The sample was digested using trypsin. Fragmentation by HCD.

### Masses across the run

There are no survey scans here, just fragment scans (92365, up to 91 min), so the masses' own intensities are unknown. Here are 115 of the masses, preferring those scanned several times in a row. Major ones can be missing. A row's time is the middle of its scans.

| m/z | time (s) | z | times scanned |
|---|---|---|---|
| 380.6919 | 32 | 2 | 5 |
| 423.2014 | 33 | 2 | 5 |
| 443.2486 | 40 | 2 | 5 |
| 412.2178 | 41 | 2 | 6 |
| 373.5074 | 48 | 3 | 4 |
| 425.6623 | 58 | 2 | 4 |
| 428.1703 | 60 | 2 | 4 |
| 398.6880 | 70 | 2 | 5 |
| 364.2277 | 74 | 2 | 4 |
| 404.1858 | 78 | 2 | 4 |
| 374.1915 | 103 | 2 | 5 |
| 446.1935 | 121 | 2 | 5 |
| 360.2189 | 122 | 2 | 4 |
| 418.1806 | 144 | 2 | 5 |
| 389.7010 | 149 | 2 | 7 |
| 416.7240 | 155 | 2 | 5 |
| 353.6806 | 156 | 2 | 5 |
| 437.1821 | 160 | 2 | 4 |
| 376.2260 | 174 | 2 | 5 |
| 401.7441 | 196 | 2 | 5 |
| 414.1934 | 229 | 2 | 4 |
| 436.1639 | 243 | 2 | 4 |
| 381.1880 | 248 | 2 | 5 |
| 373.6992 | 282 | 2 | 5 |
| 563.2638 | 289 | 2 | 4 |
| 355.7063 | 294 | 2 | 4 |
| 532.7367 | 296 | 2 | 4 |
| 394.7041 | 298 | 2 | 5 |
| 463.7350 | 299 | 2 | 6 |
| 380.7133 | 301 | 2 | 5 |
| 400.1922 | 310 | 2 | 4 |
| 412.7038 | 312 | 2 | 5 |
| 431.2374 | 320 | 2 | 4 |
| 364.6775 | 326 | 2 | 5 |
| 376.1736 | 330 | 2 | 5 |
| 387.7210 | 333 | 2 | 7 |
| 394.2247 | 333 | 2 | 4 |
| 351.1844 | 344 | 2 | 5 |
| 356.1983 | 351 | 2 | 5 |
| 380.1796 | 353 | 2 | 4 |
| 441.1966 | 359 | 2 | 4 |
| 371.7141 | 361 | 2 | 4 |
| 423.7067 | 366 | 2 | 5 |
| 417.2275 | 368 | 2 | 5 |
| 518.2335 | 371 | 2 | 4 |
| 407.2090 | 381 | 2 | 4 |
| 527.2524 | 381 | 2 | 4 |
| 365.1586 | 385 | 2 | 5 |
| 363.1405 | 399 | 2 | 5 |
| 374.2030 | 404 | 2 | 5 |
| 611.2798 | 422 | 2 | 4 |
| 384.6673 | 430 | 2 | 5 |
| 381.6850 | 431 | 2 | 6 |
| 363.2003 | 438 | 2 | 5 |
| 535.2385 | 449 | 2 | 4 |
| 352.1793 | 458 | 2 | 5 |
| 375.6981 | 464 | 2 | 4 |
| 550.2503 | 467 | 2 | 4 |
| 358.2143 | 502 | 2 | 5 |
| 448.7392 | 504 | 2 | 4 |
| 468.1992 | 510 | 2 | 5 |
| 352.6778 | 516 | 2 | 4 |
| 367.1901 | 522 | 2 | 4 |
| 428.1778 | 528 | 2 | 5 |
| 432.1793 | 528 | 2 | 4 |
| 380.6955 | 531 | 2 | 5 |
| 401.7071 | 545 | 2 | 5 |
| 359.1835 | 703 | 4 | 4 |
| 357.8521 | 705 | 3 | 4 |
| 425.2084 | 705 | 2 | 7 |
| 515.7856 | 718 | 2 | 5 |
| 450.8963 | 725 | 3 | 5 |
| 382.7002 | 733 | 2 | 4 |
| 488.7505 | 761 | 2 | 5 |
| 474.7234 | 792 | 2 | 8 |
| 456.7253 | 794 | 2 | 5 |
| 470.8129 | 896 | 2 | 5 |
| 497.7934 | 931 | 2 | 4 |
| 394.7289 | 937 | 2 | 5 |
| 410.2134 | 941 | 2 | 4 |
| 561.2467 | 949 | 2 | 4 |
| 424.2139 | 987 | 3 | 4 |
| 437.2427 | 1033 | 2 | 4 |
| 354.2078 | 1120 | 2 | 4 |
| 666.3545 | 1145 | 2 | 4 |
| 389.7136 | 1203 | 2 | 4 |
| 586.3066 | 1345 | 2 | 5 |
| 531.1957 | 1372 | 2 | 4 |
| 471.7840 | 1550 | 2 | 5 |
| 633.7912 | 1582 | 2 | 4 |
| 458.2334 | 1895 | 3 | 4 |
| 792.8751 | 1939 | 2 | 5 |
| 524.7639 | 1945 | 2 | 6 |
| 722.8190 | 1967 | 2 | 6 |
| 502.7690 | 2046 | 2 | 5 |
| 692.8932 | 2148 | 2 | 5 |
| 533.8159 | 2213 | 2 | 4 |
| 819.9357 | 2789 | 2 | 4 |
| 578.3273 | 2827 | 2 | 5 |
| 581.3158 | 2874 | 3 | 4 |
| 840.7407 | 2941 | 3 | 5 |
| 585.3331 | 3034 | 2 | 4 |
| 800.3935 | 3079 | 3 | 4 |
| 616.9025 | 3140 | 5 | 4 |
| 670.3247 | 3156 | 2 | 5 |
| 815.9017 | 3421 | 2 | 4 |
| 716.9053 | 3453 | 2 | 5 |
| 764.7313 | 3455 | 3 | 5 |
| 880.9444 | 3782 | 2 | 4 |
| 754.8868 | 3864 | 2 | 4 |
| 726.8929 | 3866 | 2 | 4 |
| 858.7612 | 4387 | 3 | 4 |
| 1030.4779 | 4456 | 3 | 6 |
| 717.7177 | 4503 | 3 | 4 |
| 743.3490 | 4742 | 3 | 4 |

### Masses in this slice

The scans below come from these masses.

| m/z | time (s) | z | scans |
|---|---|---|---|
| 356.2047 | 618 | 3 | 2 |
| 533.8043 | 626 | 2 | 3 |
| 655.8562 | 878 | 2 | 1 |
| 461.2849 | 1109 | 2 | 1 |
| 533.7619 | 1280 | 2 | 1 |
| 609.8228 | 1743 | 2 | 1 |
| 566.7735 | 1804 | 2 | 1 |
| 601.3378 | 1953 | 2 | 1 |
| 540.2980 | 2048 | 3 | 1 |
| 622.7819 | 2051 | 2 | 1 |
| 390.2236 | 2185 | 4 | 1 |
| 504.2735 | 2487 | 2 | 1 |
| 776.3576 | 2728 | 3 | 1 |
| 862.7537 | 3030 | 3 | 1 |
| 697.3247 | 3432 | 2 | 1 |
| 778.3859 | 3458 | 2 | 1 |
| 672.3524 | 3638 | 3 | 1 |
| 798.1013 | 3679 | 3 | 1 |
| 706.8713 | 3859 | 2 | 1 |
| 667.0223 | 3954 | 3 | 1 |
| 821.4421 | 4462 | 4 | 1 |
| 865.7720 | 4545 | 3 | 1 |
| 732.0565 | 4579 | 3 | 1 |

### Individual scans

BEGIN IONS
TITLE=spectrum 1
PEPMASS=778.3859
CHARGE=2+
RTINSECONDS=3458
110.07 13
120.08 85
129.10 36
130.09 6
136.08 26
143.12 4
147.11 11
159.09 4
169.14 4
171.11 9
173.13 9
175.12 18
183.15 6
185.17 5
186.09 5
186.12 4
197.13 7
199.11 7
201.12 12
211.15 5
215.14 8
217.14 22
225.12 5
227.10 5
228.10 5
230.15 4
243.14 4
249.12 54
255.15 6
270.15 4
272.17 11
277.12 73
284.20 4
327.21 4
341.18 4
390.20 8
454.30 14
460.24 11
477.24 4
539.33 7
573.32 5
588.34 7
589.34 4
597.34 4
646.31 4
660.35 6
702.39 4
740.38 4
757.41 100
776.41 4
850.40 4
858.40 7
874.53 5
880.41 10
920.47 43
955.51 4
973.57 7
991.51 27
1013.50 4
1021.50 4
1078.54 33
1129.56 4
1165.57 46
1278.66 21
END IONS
Leading candidate: FELSSAYPSIGMPR picked at isotope +1
Match confidence: 99%
Peak labels: 757.41 y7, 120.08 Imm-F, 277.12 b2, 249.12 a2, 1165.57 y11, 920.47 y8, 1078.54 y10, 991.51 y9, 136.08 Imm-Y, 1278.66 y12, 175.12 y1, 201.12 LS internal, 272.17 y2, 460.24 y4, 171.11 IG internal, 173.13 LS-CO internal, 215.14 EL-CO internal, 390.20 b3, 255.15 y2-NH3, 660.35 y6, 573.32 y5, 225.12 EL-H2O internal, 243.14 EL internal, 477.24 b4, 740.38 y7-NH3, 143.12 IG-CO internal

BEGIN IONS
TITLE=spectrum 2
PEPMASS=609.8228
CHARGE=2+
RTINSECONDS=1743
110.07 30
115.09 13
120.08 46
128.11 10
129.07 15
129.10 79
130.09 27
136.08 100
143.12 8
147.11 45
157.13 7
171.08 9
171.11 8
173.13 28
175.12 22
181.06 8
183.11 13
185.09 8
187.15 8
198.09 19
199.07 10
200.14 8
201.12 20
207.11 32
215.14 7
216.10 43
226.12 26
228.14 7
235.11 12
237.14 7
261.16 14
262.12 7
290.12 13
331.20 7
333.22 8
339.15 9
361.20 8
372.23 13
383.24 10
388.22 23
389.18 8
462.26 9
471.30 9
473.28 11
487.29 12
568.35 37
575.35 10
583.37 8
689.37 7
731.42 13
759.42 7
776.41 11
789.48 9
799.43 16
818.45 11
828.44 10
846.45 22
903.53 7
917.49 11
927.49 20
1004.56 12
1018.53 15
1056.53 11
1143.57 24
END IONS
Leading candidate: VTTGEMLVGPSK
Match confidence: 45%
Alternative assignments: VTTGEMIVGPSK, 45%
The I/L forms fit the peaks equally well.
Peak labels (best match): 129.10 y1-H2O, 147.11 y1, 173.13 a2, 130.09 y1-NH3, 388.22 y4, 201.12 b2, 1018.53 y10, 183.11 b2-H2O, 731.42 y7, 487.29 y5, 917.49 y9, 331.20 y3

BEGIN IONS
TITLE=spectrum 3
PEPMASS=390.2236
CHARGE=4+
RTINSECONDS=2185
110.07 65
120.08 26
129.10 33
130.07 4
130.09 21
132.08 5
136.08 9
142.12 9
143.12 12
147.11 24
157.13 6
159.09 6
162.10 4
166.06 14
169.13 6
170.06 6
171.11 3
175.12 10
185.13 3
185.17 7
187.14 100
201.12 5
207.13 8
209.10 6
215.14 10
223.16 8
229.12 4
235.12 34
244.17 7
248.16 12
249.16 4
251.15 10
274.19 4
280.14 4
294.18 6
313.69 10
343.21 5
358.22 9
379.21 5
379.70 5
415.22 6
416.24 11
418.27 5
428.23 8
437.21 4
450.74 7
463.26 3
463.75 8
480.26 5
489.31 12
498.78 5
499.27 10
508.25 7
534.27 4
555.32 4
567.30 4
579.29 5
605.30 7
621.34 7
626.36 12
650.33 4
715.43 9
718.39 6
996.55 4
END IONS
Leading candidate: TIPHLADAIHAAVTK
Match confidence: 99%
Peak labels: 187.14 a2, 110.07 Imm-H, 235.12 PH internal, 129.10 y1-H2O, 147.11 y1, 130.09 y1-NH3, 248.16 y2, 626.36 y6, 143.12 AV-CO internal, 489.31 y5, 416.24 y12+++, 215.14 b2, 313.69 y6++, 251.15 HL internal, 223.16 HL-CO internal, 207.13 PH-CO internal, 605.30 PHLADA internal, 294.18 b3-H2O, 157.13 LA-CO internal, 209.10 HA internal, 201.12 y4-NH3++, 379.21 HAAV internal, 418.27 y4, 498.78 y10++, 534.27 PHLAD internal, 555.32 y11++, 280.14 HAA internal, 996.55 y10, 171.11 AV internal, 463.26 y9++, 185.13 LA internal

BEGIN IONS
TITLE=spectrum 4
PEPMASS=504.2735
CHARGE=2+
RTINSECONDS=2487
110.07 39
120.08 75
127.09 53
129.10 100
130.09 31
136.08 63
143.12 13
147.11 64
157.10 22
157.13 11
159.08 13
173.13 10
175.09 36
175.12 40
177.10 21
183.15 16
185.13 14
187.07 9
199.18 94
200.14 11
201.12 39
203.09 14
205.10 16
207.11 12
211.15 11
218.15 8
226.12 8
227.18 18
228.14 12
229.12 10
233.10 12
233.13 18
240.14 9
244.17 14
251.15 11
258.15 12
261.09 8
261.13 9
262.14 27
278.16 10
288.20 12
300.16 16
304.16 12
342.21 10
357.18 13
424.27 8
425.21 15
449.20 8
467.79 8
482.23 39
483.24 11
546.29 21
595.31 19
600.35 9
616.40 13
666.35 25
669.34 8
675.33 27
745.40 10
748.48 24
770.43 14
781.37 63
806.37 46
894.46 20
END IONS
Leading candidate: LLDALGYDK
Match confidence: 99%
Peak labels: 129.10 y1-H2O, 199.18 a2, 147.11 y1, 781.37 y7, 136.08 Imm-Y, 482.23 y4, 130.09 y1-NH3, 262.14 y2, 666.35 y6, 894.46 y8, 595.31 y5, 227.18 b2, 300.16 LDA internal, 425.21 y3, 357.18 DALG internal, 342.21 b3, 449.20 LGYD internal

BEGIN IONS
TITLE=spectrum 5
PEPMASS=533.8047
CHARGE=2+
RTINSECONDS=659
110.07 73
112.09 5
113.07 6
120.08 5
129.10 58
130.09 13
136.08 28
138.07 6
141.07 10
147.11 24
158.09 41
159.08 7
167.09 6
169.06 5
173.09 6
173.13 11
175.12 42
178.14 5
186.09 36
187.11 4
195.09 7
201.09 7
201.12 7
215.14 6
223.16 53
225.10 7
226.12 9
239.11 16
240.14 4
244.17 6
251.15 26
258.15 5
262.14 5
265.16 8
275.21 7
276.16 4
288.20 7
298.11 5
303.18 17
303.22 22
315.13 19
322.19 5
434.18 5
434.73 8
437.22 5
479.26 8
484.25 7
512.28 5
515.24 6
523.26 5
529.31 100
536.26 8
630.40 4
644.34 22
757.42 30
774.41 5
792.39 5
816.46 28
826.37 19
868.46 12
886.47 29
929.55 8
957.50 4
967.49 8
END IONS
Leading candidate: HIADLAGNKK
Match confidence: 99%
Peak labels: 110.07 Imm-H, 129.10 y1-H2O, 223.16 a2, 816.46 y8, 251.15 b2, 147.11 y1, 130.09 y1-NH3, 929.55 y9, 275.21 y2, 437.22 b4, 322.19 b3, 630.40 y6

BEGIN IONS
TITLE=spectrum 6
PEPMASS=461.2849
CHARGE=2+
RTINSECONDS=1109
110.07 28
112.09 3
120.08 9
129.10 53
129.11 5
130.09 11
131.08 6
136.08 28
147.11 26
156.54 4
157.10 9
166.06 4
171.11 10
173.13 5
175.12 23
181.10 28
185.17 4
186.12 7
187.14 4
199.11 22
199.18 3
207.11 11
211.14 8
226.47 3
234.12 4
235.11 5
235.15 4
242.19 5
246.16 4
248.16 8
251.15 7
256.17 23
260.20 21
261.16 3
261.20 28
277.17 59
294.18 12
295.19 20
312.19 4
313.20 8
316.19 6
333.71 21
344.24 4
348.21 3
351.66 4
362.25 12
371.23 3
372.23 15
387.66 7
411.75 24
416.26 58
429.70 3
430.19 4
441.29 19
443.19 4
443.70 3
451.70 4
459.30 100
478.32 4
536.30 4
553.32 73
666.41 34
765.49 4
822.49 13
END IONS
Leading candidate: VGVIHGLAR
Match confidence: 99%
Peak labels: 553.32 y5, 277.17 y5++, 416.26 y4, 129.10 a2, 666.41 y6, 110.07 Imm-H, 411.75 y8++, 175.12 y1, 256.17 b3, 333.71 y6++, 822.49 y8, 171.11 GL internal, 157.10 b2, 251.15 IH internal, 129.11 Imm-R, 246.16 y2, 536.30 y5-NH3, 112.09 Imm-R-NH3

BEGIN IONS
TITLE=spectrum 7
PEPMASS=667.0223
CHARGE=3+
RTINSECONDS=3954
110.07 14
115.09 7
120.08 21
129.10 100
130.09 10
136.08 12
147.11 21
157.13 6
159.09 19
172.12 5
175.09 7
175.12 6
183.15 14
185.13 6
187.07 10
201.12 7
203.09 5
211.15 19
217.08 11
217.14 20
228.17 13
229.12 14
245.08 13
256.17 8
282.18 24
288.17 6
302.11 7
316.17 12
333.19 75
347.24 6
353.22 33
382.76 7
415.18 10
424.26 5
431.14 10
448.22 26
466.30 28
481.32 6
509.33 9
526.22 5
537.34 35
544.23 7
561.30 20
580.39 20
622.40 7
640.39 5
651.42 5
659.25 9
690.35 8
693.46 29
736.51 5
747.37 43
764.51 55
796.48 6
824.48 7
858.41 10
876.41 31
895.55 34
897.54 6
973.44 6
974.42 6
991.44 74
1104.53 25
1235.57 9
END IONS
Leading candidate: VKPLAALAMIDEGELDWK
Match confidence: 99%
Peak labels: 129.10 y1-H2O, 333.19 y2, 991.44 y8, 764.51 b8, 747.37 y6, 537.34 PLAALA internal, 895.55 b9, 353.22 PLAA internal, 876.41 y7, 466.30 PLAAL internal, 448.22 y3, 1104.53 y9, 282.18 b6-NH3++, 147.11 y1, 561.30 y4, 580.39 b6, 211.15 b2-NH3, 159.09 Imm-W, 229.12 ID internal, 245.08 DE internal, 228.17 b2, 316.17 y2-NH3, 217.08 DE-CO internal, 858.41 y7-H2O, 130.09 y1-NH3, 431.14 DEGE internal, 187.07 EG internal, 415.18 IDEG internal, 1235.57 y10, 256.17 LAA internal, 690.35 y5, 201.12 ID-CO internal, 382.76 b8++, 175.09 AM-CO internal, 973.44 y8-H2O, 185.13 LA internal, 347.24 b7++, 157.13 LA-CO internal, 203.09 AM internal, 736.51 a8

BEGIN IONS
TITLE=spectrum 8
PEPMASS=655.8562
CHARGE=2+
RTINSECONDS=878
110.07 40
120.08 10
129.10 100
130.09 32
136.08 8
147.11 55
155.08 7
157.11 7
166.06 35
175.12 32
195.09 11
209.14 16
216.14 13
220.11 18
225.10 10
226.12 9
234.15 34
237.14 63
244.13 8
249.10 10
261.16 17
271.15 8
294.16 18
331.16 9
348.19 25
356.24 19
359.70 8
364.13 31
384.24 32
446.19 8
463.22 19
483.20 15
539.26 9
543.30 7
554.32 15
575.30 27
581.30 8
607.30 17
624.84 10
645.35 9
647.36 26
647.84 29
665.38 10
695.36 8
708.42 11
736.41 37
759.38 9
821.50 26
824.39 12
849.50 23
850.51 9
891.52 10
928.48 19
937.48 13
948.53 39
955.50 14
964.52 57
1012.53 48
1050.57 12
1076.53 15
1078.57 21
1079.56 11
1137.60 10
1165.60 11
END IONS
Leading candidate: SKADHGVELLNK
Match confidence: 99%
Peak labels: 129.10 y1-H2O, 147.11 y1, 110.07 Imm-H, 130.09 y1-NH3, 294.16 HGV internal, 261.16 y2, 937.48 b9, 216.14 b2, 1050.57 b10, 824.39 b8, 891.52 y8-H2O, 539.26 b5, 244.13 y2-NH3

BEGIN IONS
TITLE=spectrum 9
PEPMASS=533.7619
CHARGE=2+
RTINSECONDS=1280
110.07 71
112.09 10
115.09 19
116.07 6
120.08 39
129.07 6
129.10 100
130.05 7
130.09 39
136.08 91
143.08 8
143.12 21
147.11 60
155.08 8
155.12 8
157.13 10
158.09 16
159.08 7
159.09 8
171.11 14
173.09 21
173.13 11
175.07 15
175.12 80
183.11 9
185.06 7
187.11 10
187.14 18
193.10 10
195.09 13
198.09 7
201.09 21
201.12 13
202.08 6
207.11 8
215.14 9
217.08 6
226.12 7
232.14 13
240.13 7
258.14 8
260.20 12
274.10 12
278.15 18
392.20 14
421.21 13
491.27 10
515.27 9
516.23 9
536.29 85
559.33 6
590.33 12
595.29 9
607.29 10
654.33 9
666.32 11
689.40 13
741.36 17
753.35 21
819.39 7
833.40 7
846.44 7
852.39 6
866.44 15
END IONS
Leading candidate: AELSAYEAGR
Match confidence: 99%
Peak labels: 136.08 Imm-Y, 175.12 y1, 201.09 b2, 753.35 y7, 173.09 a2, 158.09 y1-NH3, 866.44 y8, 232.14 y2, 666.32 y6, 112.09 Imm-R-NH3, 595.29 y5

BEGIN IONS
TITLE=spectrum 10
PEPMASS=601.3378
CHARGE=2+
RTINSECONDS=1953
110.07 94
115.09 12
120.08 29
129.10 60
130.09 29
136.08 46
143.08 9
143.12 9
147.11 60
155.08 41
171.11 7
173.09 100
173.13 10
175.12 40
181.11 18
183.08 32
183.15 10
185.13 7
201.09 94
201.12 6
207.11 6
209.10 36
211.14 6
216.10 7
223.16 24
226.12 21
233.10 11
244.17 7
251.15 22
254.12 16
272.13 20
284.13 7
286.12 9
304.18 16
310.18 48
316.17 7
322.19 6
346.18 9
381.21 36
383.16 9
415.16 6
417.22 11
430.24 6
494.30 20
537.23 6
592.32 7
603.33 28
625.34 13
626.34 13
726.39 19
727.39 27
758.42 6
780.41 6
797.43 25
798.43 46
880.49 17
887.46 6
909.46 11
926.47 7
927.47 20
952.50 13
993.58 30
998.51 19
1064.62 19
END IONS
Leading candidate: HALSAISAIYR
Match confidence: 90%
Peak labels: 110.07 Imm-H, 136.08 Imm-Y, 175.12 y1, 209.10 b2, 993.58 y9, 1064.62 y10, 181.11 a2, 880.49 y8, 304.18 b3-H2O, 322.19 b3

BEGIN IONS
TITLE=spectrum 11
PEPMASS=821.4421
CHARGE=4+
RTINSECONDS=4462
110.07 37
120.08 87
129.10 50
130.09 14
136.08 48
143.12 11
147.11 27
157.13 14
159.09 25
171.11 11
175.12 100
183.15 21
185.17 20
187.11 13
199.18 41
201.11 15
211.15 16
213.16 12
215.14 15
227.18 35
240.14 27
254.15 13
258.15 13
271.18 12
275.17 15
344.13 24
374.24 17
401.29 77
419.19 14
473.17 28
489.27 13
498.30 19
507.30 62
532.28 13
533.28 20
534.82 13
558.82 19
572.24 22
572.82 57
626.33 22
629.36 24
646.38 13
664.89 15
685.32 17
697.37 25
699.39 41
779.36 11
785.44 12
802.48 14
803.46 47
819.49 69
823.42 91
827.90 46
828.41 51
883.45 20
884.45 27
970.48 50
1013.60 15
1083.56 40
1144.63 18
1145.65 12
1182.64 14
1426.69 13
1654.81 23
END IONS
Leading candidate: LLVIHHVSNMLASVLPMDEVISWAHDVGAK picked at isotope +1
Match confidence: 90%
Peak labels: 507.30 b9++, 572.82 b10++, 828.41 y15++ iso1, 129.10 y1-H2O, 970.48 y9, 827.90 y15++, 699.39 b13-H2O++, 199.18 a2, 1083.56 y10, 110.07 Imm-H, 227.18 b2, 473.17 PMDE internal, 147.11 y1, 884.45 y16++, 159.09 Imm-W, 697.37 y7, 629.36 b11++, 344.13 PMD internal, 1654.81 y15, 626.33 y6, 183.15 LP-CO internal, 533.28 y10-H2O++, 185.17 LV-CO internal, 883.45 y8, 1144.63 b10, 685.32 PMDEVI internal, 374.24 y4, 211.15 LP internal, 1013.60 b9, 664.89 b12++, 275.17 y3, 130.09 y1-NH3, 1182.64 y11, 258.15 y3-NH3, 489.27 y5, 187.11 VS internal, 213.16 LV internal

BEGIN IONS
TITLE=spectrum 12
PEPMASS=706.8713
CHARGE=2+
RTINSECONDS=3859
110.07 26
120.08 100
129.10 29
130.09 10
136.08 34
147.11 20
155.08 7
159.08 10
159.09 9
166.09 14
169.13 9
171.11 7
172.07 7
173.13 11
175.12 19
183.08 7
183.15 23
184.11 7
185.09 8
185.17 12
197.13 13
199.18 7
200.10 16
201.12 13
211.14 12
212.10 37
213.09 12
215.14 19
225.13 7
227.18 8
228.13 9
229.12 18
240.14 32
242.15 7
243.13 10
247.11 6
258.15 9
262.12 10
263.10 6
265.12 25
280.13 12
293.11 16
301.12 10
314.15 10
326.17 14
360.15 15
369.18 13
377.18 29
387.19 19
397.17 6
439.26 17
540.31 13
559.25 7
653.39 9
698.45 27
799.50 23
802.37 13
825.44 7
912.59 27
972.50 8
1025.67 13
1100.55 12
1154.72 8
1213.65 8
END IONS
Leading candidate: AQLGAFFSAMTIR
Match confidence: 90%
Peak labels: 120.08 Imm-F, 175.12 y1, 200.10 b2, 1100.55 y10, 1213.65 y11, 972.50 y8, 183.08 b2-NH3, 825.44 y7

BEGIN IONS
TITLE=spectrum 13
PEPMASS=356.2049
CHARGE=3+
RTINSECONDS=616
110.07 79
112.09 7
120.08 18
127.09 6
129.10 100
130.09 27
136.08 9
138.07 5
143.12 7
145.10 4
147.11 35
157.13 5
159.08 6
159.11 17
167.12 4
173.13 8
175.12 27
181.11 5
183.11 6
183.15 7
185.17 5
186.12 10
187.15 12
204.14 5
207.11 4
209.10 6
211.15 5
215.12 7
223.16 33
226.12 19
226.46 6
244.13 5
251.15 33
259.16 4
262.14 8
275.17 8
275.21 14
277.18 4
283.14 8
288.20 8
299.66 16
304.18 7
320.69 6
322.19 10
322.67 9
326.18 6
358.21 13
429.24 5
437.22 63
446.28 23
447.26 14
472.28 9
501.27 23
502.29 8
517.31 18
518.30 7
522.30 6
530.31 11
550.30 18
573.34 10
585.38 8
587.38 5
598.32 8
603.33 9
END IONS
Same neutral mass as scan 5, in a different charge state. Shared peaks include that scan's b2, b3, b4, y1 and y2.
Leading candidate: HIADLAGNKK
Match confidence: 99%
Peak labels: 129.10 y1-H2O, 110.07 Imm-H, 437.22 b4, 147.11 y1, 223.16 a2, 251.15 b2, 130.09 y1-NH3, 446.28 y4, 550.30 b5, 517.31 y5, 275.21 y2, 322.19 b3, 603.33 b6-H2O, 304.18 b3-H2O, 522.30 a5, 429.24 y4-NH3, 259.16 y5++

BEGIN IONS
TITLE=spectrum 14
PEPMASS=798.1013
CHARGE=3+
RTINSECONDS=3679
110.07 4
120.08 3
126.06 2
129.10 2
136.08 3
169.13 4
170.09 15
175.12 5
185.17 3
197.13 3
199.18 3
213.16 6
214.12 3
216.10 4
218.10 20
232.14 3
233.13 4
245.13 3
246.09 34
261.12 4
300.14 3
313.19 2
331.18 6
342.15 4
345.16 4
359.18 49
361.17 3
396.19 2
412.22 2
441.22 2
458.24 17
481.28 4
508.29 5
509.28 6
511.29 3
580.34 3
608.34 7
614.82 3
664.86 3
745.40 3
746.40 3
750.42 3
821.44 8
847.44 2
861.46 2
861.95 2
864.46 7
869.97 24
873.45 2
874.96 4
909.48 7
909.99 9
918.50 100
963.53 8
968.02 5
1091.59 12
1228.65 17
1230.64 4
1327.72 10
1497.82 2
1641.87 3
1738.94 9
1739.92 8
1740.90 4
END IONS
Leading candidate: NMLVVPPGSGIVHQVNLEYLGR
Match confidence: 99%
Peak labels: 918.50 y17++, 359.18 b3, 246.09 b2, 869.97 y16++, 218.10 a2, 1228.65 y10, 458.24 b4, 1091.59 y9, 1327.72 y11, 909.99 y17-NH3++, 1738.94 y16, 963.53 y8, 821.44 y15++, 909.48 y17-H2O++, 864.46 y7, 331.18 a3, 509.28 PPGSGI internal, 213.16 LV internal, 968.02 y18++, 508.29 y4, 175.12 y1, 169.13 VP-CO internal, 110.07 Imm-H, 342.15 b3-NH3, 185.17 LV-CO internal, 1641.87 y15, 614.82 y10++, 214.12 VN internal, 197.13 VP internal, 245.13 ML internal, 136.08 Imm-Y, 750.42 y6, 511.29 PGSGIV internal, 232.14 y2, 441.22 b4-NH3, 412.22 PGSGI internal, 1497.82 y13, 396.19 PPGSG internal, 861.46 y16-NH3++

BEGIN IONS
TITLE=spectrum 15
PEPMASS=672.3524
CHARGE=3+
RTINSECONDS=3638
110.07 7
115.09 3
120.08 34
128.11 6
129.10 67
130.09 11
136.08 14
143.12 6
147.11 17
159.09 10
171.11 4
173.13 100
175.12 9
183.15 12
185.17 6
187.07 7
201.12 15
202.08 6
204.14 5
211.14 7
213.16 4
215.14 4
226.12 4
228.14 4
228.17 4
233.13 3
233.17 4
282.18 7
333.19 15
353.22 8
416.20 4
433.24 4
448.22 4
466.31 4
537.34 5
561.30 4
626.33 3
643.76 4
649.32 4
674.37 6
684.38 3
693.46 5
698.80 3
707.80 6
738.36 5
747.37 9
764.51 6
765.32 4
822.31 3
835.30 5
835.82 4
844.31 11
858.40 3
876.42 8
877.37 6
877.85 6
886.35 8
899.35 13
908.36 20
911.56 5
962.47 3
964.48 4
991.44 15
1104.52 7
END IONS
Against scan 7, this peptide measures about 15.99 Da heavier. The peaks in common include that scan's y1, y2, y3, y4, y6, y7, y8 and y9.
Leading candidate: VKPLAALAM[+15.9949]IDEGELDWK
Match confidence: 99%
Peak labels: 129.10 y1-H2O, 147.11 y1, 333.19 y2, 991.44 y8, 130.09 y1-NH3, 159.09 Imm-W, 747.37 y6, 353.22 PLAA internal, 876.42 y7, 1104.52 y9, 282.18 b6-NH3++, 211.14 b2-NH3, 764.51 b8, 693.46 b7, 537.34 PLAALA internal, 448.22 y3, 228.17 b2, 466.31 PLAAL internal, 561.30 y4, 858.40 y7-H2O

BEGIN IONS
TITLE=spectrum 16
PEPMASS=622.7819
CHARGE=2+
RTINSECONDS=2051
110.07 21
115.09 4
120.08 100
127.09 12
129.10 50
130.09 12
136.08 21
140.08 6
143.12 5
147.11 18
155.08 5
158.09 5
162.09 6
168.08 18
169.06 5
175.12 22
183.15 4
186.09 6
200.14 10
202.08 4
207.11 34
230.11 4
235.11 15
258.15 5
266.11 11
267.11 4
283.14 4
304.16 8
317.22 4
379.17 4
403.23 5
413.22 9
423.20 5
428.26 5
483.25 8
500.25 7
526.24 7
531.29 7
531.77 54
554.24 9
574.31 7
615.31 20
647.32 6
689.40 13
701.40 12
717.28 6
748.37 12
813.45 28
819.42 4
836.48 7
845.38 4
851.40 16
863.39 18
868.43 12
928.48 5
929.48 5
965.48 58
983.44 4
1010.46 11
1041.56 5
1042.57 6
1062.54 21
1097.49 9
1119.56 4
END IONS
Leading candidate: FSFDTFSHEK
Match confidence: 99%
Peak labels: 120.08 Imm-F, 129.10 y1-H2O, 207.11 a2, 110.07 Imm-H, 147.11 y1, 863.39 y7, 235.11 b2, 748.37 y6, 130.09 y1-NH3, 1010.46 y8, 1097.49 y9, 413.22 y3, 500.25 y4, 647.32 y5, 423.20 y7-H2O++, 258.15 y2-H2O, 845.38 y7-H2O

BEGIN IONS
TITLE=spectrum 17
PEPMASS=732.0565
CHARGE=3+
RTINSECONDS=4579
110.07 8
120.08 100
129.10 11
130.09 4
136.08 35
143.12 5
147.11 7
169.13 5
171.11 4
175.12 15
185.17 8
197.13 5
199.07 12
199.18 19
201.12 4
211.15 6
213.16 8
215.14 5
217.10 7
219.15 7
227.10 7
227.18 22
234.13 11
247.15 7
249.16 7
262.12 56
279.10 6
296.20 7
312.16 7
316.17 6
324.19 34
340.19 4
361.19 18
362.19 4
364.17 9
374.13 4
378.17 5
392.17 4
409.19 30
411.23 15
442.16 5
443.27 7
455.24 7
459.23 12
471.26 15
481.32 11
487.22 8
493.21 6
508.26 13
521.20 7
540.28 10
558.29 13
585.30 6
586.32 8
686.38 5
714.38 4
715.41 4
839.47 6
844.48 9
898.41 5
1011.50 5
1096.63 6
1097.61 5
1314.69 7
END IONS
Leading candidate: LLVYDYISMGSLSALLHGNK
Match confidence: 90%
Peak labels: 136.08 Imm-Y, 227.18 b2, 199.18 a2, 129.10 y1-H2O, 110.07 Imm-H, 1314.69 y13, 455.24 y4, 147.11 y1, 1096.63 y11, 839.47 y8, 378.17 VYD internal, 130.09 y1-NH3

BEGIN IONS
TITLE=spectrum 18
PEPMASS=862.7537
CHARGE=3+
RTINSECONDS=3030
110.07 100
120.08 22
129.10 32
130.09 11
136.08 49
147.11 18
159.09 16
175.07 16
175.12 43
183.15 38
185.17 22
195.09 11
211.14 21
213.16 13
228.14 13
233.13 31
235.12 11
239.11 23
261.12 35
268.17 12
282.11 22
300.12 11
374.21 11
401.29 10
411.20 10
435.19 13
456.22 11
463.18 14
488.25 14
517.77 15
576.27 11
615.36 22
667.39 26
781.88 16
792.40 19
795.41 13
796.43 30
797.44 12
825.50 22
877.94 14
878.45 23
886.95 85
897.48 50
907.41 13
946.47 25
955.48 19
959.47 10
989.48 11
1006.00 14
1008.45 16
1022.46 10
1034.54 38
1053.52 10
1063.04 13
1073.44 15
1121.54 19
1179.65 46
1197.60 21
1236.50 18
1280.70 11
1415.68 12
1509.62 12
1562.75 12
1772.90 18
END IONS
Leading candidate: DSPYLTHPIFSMYHTEHELLR
Match confidence: 99%
Peak labels: 110.07 Imm-H, 886.95 y14++, 897.48 y7, 136.08 Imm-Y, 175.12 y1, 183.15 PI-CO internal, 1034.54 y8, 261.12 PY internal, 233.13 PY-CO internal, 796.43 y6, 667.39 y5, 946.47 y15-H2O++, 878.45 y14-H2O++ iso1, 239.11 TH internal, 120.08 Imm-F, 282.11 b3-H2O, 211.14 PI internal, 1197.60 y9, 955.48 y15++, 1772.90 y14, 175.07 a2, 781.88 y12++, 517.77 y8++, 463.18 b4, 877.94 y14-H2O++, 1006.00 y16++, 795.41 y19+++, 435.19 a4, 1562.75 y12, 1415.68 y11, 576.27 b5, 374.21 PYL internal, 456.22 b8++, 235.12 HP internal, 300.12 b3, 401.29 y3

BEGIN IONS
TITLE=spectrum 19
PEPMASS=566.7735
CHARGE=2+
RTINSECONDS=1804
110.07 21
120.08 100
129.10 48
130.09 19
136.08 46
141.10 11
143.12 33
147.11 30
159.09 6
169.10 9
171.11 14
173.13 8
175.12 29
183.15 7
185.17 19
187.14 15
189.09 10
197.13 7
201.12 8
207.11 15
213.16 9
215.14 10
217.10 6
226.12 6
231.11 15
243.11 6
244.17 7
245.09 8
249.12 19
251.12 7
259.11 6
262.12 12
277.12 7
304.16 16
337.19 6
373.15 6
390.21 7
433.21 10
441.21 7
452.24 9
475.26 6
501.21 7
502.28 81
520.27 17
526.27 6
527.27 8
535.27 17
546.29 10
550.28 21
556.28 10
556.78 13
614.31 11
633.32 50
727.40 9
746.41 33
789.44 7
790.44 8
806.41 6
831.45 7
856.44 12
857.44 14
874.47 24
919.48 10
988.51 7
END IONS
Leading candidate: EFELSHGWK
Match confidence: 99%
Peak labels: 120.08 Imm-F, 129.10 y1-H2O, 147.11 y1, 110.07 Imm-H, 249.12 a2, 130.09 y1-NH3, 856.44 y7, 614.31 y5, 727.40 y6, 527.27 y4, 277.12 b2, 390.21 y3, 259.11 b2-H2O, 159.09 Imm-W

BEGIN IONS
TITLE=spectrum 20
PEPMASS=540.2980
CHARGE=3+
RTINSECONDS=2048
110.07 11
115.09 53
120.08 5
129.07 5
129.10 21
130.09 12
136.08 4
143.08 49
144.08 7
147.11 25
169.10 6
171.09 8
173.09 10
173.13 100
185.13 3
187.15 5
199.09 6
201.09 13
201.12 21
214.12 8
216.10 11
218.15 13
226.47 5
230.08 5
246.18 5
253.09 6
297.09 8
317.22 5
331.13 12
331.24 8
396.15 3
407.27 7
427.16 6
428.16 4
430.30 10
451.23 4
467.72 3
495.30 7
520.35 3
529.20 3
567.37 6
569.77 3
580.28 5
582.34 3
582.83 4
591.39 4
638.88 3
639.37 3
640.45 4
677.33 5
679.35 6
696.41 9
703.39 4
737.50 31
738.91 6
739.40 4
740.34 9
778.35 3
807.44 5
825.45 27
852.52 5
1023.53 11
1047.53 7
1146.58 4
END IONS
Leading candidate: AAAELSSHDPPIVLAK
Match confidence: 99%
Peak labels: 115.09 a2, 143.08 b2, 737.50 y7, 147.11 y1, 129.10 y1-H2O, 201.12 y2-NH3, 218.15 y2, 130.09 y1-NH3, 110.07 Imm-H, 430.30 y4, 214.12 b3, 331.24 y3, 495.30 y9++, 407.27 PPIV internal, 427.16 SSHD internal, 738.91 y14++, 852.52 y8, 591.39 PPIVLA internal, 640.45 y6, 703.39 y13++, 520.35 PPIVL internal, 638.88 y12++

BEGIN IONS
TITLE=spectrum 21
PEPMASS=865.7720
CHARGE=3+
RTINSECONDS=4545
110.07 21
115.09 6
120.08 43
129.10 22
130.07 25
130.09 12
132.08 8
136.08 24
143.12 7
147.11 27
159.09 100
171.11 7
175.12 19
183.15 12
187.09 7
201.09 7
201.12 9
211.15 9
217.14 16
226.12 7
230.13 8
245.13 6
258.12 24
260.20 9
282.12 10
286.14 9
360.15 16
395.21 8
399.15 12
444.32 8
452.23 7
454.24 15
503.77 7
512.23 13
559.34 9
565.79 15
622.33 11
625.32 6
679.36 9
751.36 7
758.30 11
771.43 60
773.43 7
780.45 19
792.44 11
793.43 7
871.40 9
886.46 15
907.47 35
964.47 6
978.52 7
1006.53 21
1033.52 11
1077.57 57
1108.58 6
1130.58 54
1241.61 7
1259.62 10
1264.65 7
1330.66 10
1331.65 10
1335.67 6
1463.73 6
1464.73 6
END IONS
Leading candidate: SGHLGGLGIDVAWAEPFDPDDAILK picked at isotope +2
Match confidence: 99%
Peak labels: 159.09 Imm-W, 771.43 y7, 1077.57 b12, 1130.58 y10, 120.08 Imm-F, 907.47 b10, 147.11 y1, 258.12 AW internal, 129.10 y1-H2O, 1006.53 b11, 110.07 Imm-H, 360.15 PFD internal, 217.14 PF-CO internal, 565.79 y10++, 886.46 y8, 454.24 b10++, 399.15 PDDA internal, 130.09 y1-NH3, 792.44 b9, 1033.52 y9, 622.33 b7, 1259.62 y11, 1331.65 y12 iso1, 282.12 b3, 1330.66 y12, 286.14 GID internal, 260.20 y2, 679.36 b8, 559.34 y5, 444.32 y4, 230.13 AW-CO internal, 395.21 b4, 503.77 b11++, 452.23 b5, 143.12 LG-CO internal, 1241.61 y11-H2O, 171.11 LG internal, 201.09 AE internal, 625.32 PDDAIL internal, 1464.73 b15 iso1, 245.13 PF internal, 1463.73 b15

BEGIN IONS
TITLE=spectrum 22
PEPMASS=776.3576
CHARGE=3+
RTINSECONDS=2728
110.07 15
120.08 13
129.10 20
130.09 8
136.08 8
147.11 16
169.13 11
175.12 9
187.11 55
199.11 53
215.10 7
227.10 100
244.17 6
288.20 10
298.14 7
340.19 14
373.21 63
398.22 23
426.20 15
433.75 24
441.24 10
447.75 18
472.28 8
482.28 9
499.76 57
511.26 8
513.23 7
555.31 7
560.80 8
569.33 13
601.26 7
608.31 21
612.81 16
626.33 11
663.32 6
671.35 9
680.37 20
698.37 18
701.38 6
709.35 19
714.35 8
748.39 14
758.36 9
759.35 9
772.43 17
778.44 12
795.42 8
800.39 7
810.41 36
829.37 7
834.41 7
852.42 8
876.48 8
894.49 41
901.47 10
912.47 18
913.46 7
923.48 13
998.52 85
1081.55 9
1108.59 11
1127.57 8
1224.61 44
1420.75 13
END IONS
Leading candidate: AMFHNIDTDNSGTITYEELR
Match confidence: 90%
Peak labels: 810.41 y6, 709.35 y5, 110.07 Imm-H, 120.08 Imm-F, 923.48 y7, 288.20 y2, 1081.55 y9, 175.12 y1, 759.35 b14++, 136.08 Imm-Y, 714.35 b6, 601.26 b5, 829.37 b7

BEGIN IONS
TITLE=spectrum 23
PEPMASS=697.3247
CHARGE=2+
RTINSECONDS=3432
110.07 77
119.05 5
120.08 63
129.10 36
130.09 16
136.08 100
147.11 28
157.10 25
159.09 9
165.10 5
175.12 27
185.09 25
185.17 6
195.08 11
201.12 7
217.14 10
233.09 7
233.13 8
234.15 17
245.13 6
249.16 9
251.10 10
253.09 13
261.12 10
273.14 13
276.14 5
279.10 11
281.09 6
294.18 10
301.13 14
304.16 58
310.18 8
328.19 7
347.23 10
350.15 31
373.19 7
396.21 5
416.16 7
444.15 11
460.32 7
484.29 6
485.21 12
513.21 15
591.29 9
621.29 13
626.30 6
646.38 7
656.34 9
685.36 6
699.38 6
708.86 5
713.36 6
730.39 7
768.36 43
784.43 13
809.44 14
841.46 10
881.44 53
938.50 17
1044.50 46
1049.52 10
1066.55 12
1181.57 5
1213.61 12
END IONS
Leading candidate: PDHYIFTTDER
Match confidence: 99%
Peak labels: 136.08 Imm-Y, 110.07 Imm-H, 120.08 Imm-F, 304.16 y2, 881.44 y7, 1044.50 y8, 768.36 y6, 350.15 b3, 175.12 y1, 185.09 a2, 513.21 b4, 301.13 HY internal, 273.14 HY-CO internal, 621.29 y5, 253.09 DH internal, 485.21 a4, 195.08 b2-H2O, 591.29 y9++, 416.16 DHY internal, 626.30 b5, 1181.57 y9

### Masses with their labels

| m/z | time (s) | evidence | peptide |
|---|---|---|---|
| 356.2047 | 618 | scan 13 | HIADLAGNKK |
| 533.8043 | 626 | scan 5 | HIADLAGNKK |
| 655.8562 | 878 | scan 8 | SKADHGVELLNK |
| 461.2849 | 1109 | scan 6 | VGVIHGLAR |
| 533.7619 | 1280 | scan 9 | AELSAYEAGR |
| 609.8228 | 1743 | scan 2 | VTTGEMLVGPSK (I or L uncertain) |
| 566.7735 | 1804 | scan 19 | EFELSHGWK |
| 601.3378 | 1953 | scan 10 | HALSAISAIYR |
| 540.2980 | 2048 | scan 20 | AAAELSSHDPPIVLAK |
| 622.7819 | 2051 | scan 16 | FSFDTFSHEK |
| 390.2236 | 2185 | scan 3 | TIPHLADAIHAAVTK |
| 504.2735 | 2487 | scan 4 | LLDALGYDK |
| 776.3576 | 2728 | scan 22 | AMFHNIDTDNSGTITYEELR |
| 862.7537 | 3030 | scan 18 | DSPYLTHPIFSMYHTEHELLR |
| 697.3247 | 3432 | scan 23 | PDHYIFTTDER |
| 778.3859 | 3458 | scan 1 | FELSSAYPSIGMPR picked at isotope +1 |
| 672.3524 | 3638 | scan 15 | VKPLAALAM[+15.9949]IDEGELDWK |
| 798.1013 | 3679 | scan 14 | NMLVVPPGSGIVHQVNLEYLGR |
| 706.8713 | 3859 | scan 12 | AQLGAFFSAMTIR |
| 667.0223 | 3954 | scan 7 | VKPLAALAMIDEGELDWK |
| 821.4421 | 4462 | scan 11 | LLVIHHVSNMLASVLPMDEVISWAHDVGAK picked at isotope +1 |
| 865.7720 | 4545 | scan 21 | SGHLGGLGIDVAWAEPFDPDDAILK picked at isotope +2 |
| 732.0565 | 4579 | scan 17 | LLVYDYISMGSLSALLHGNK |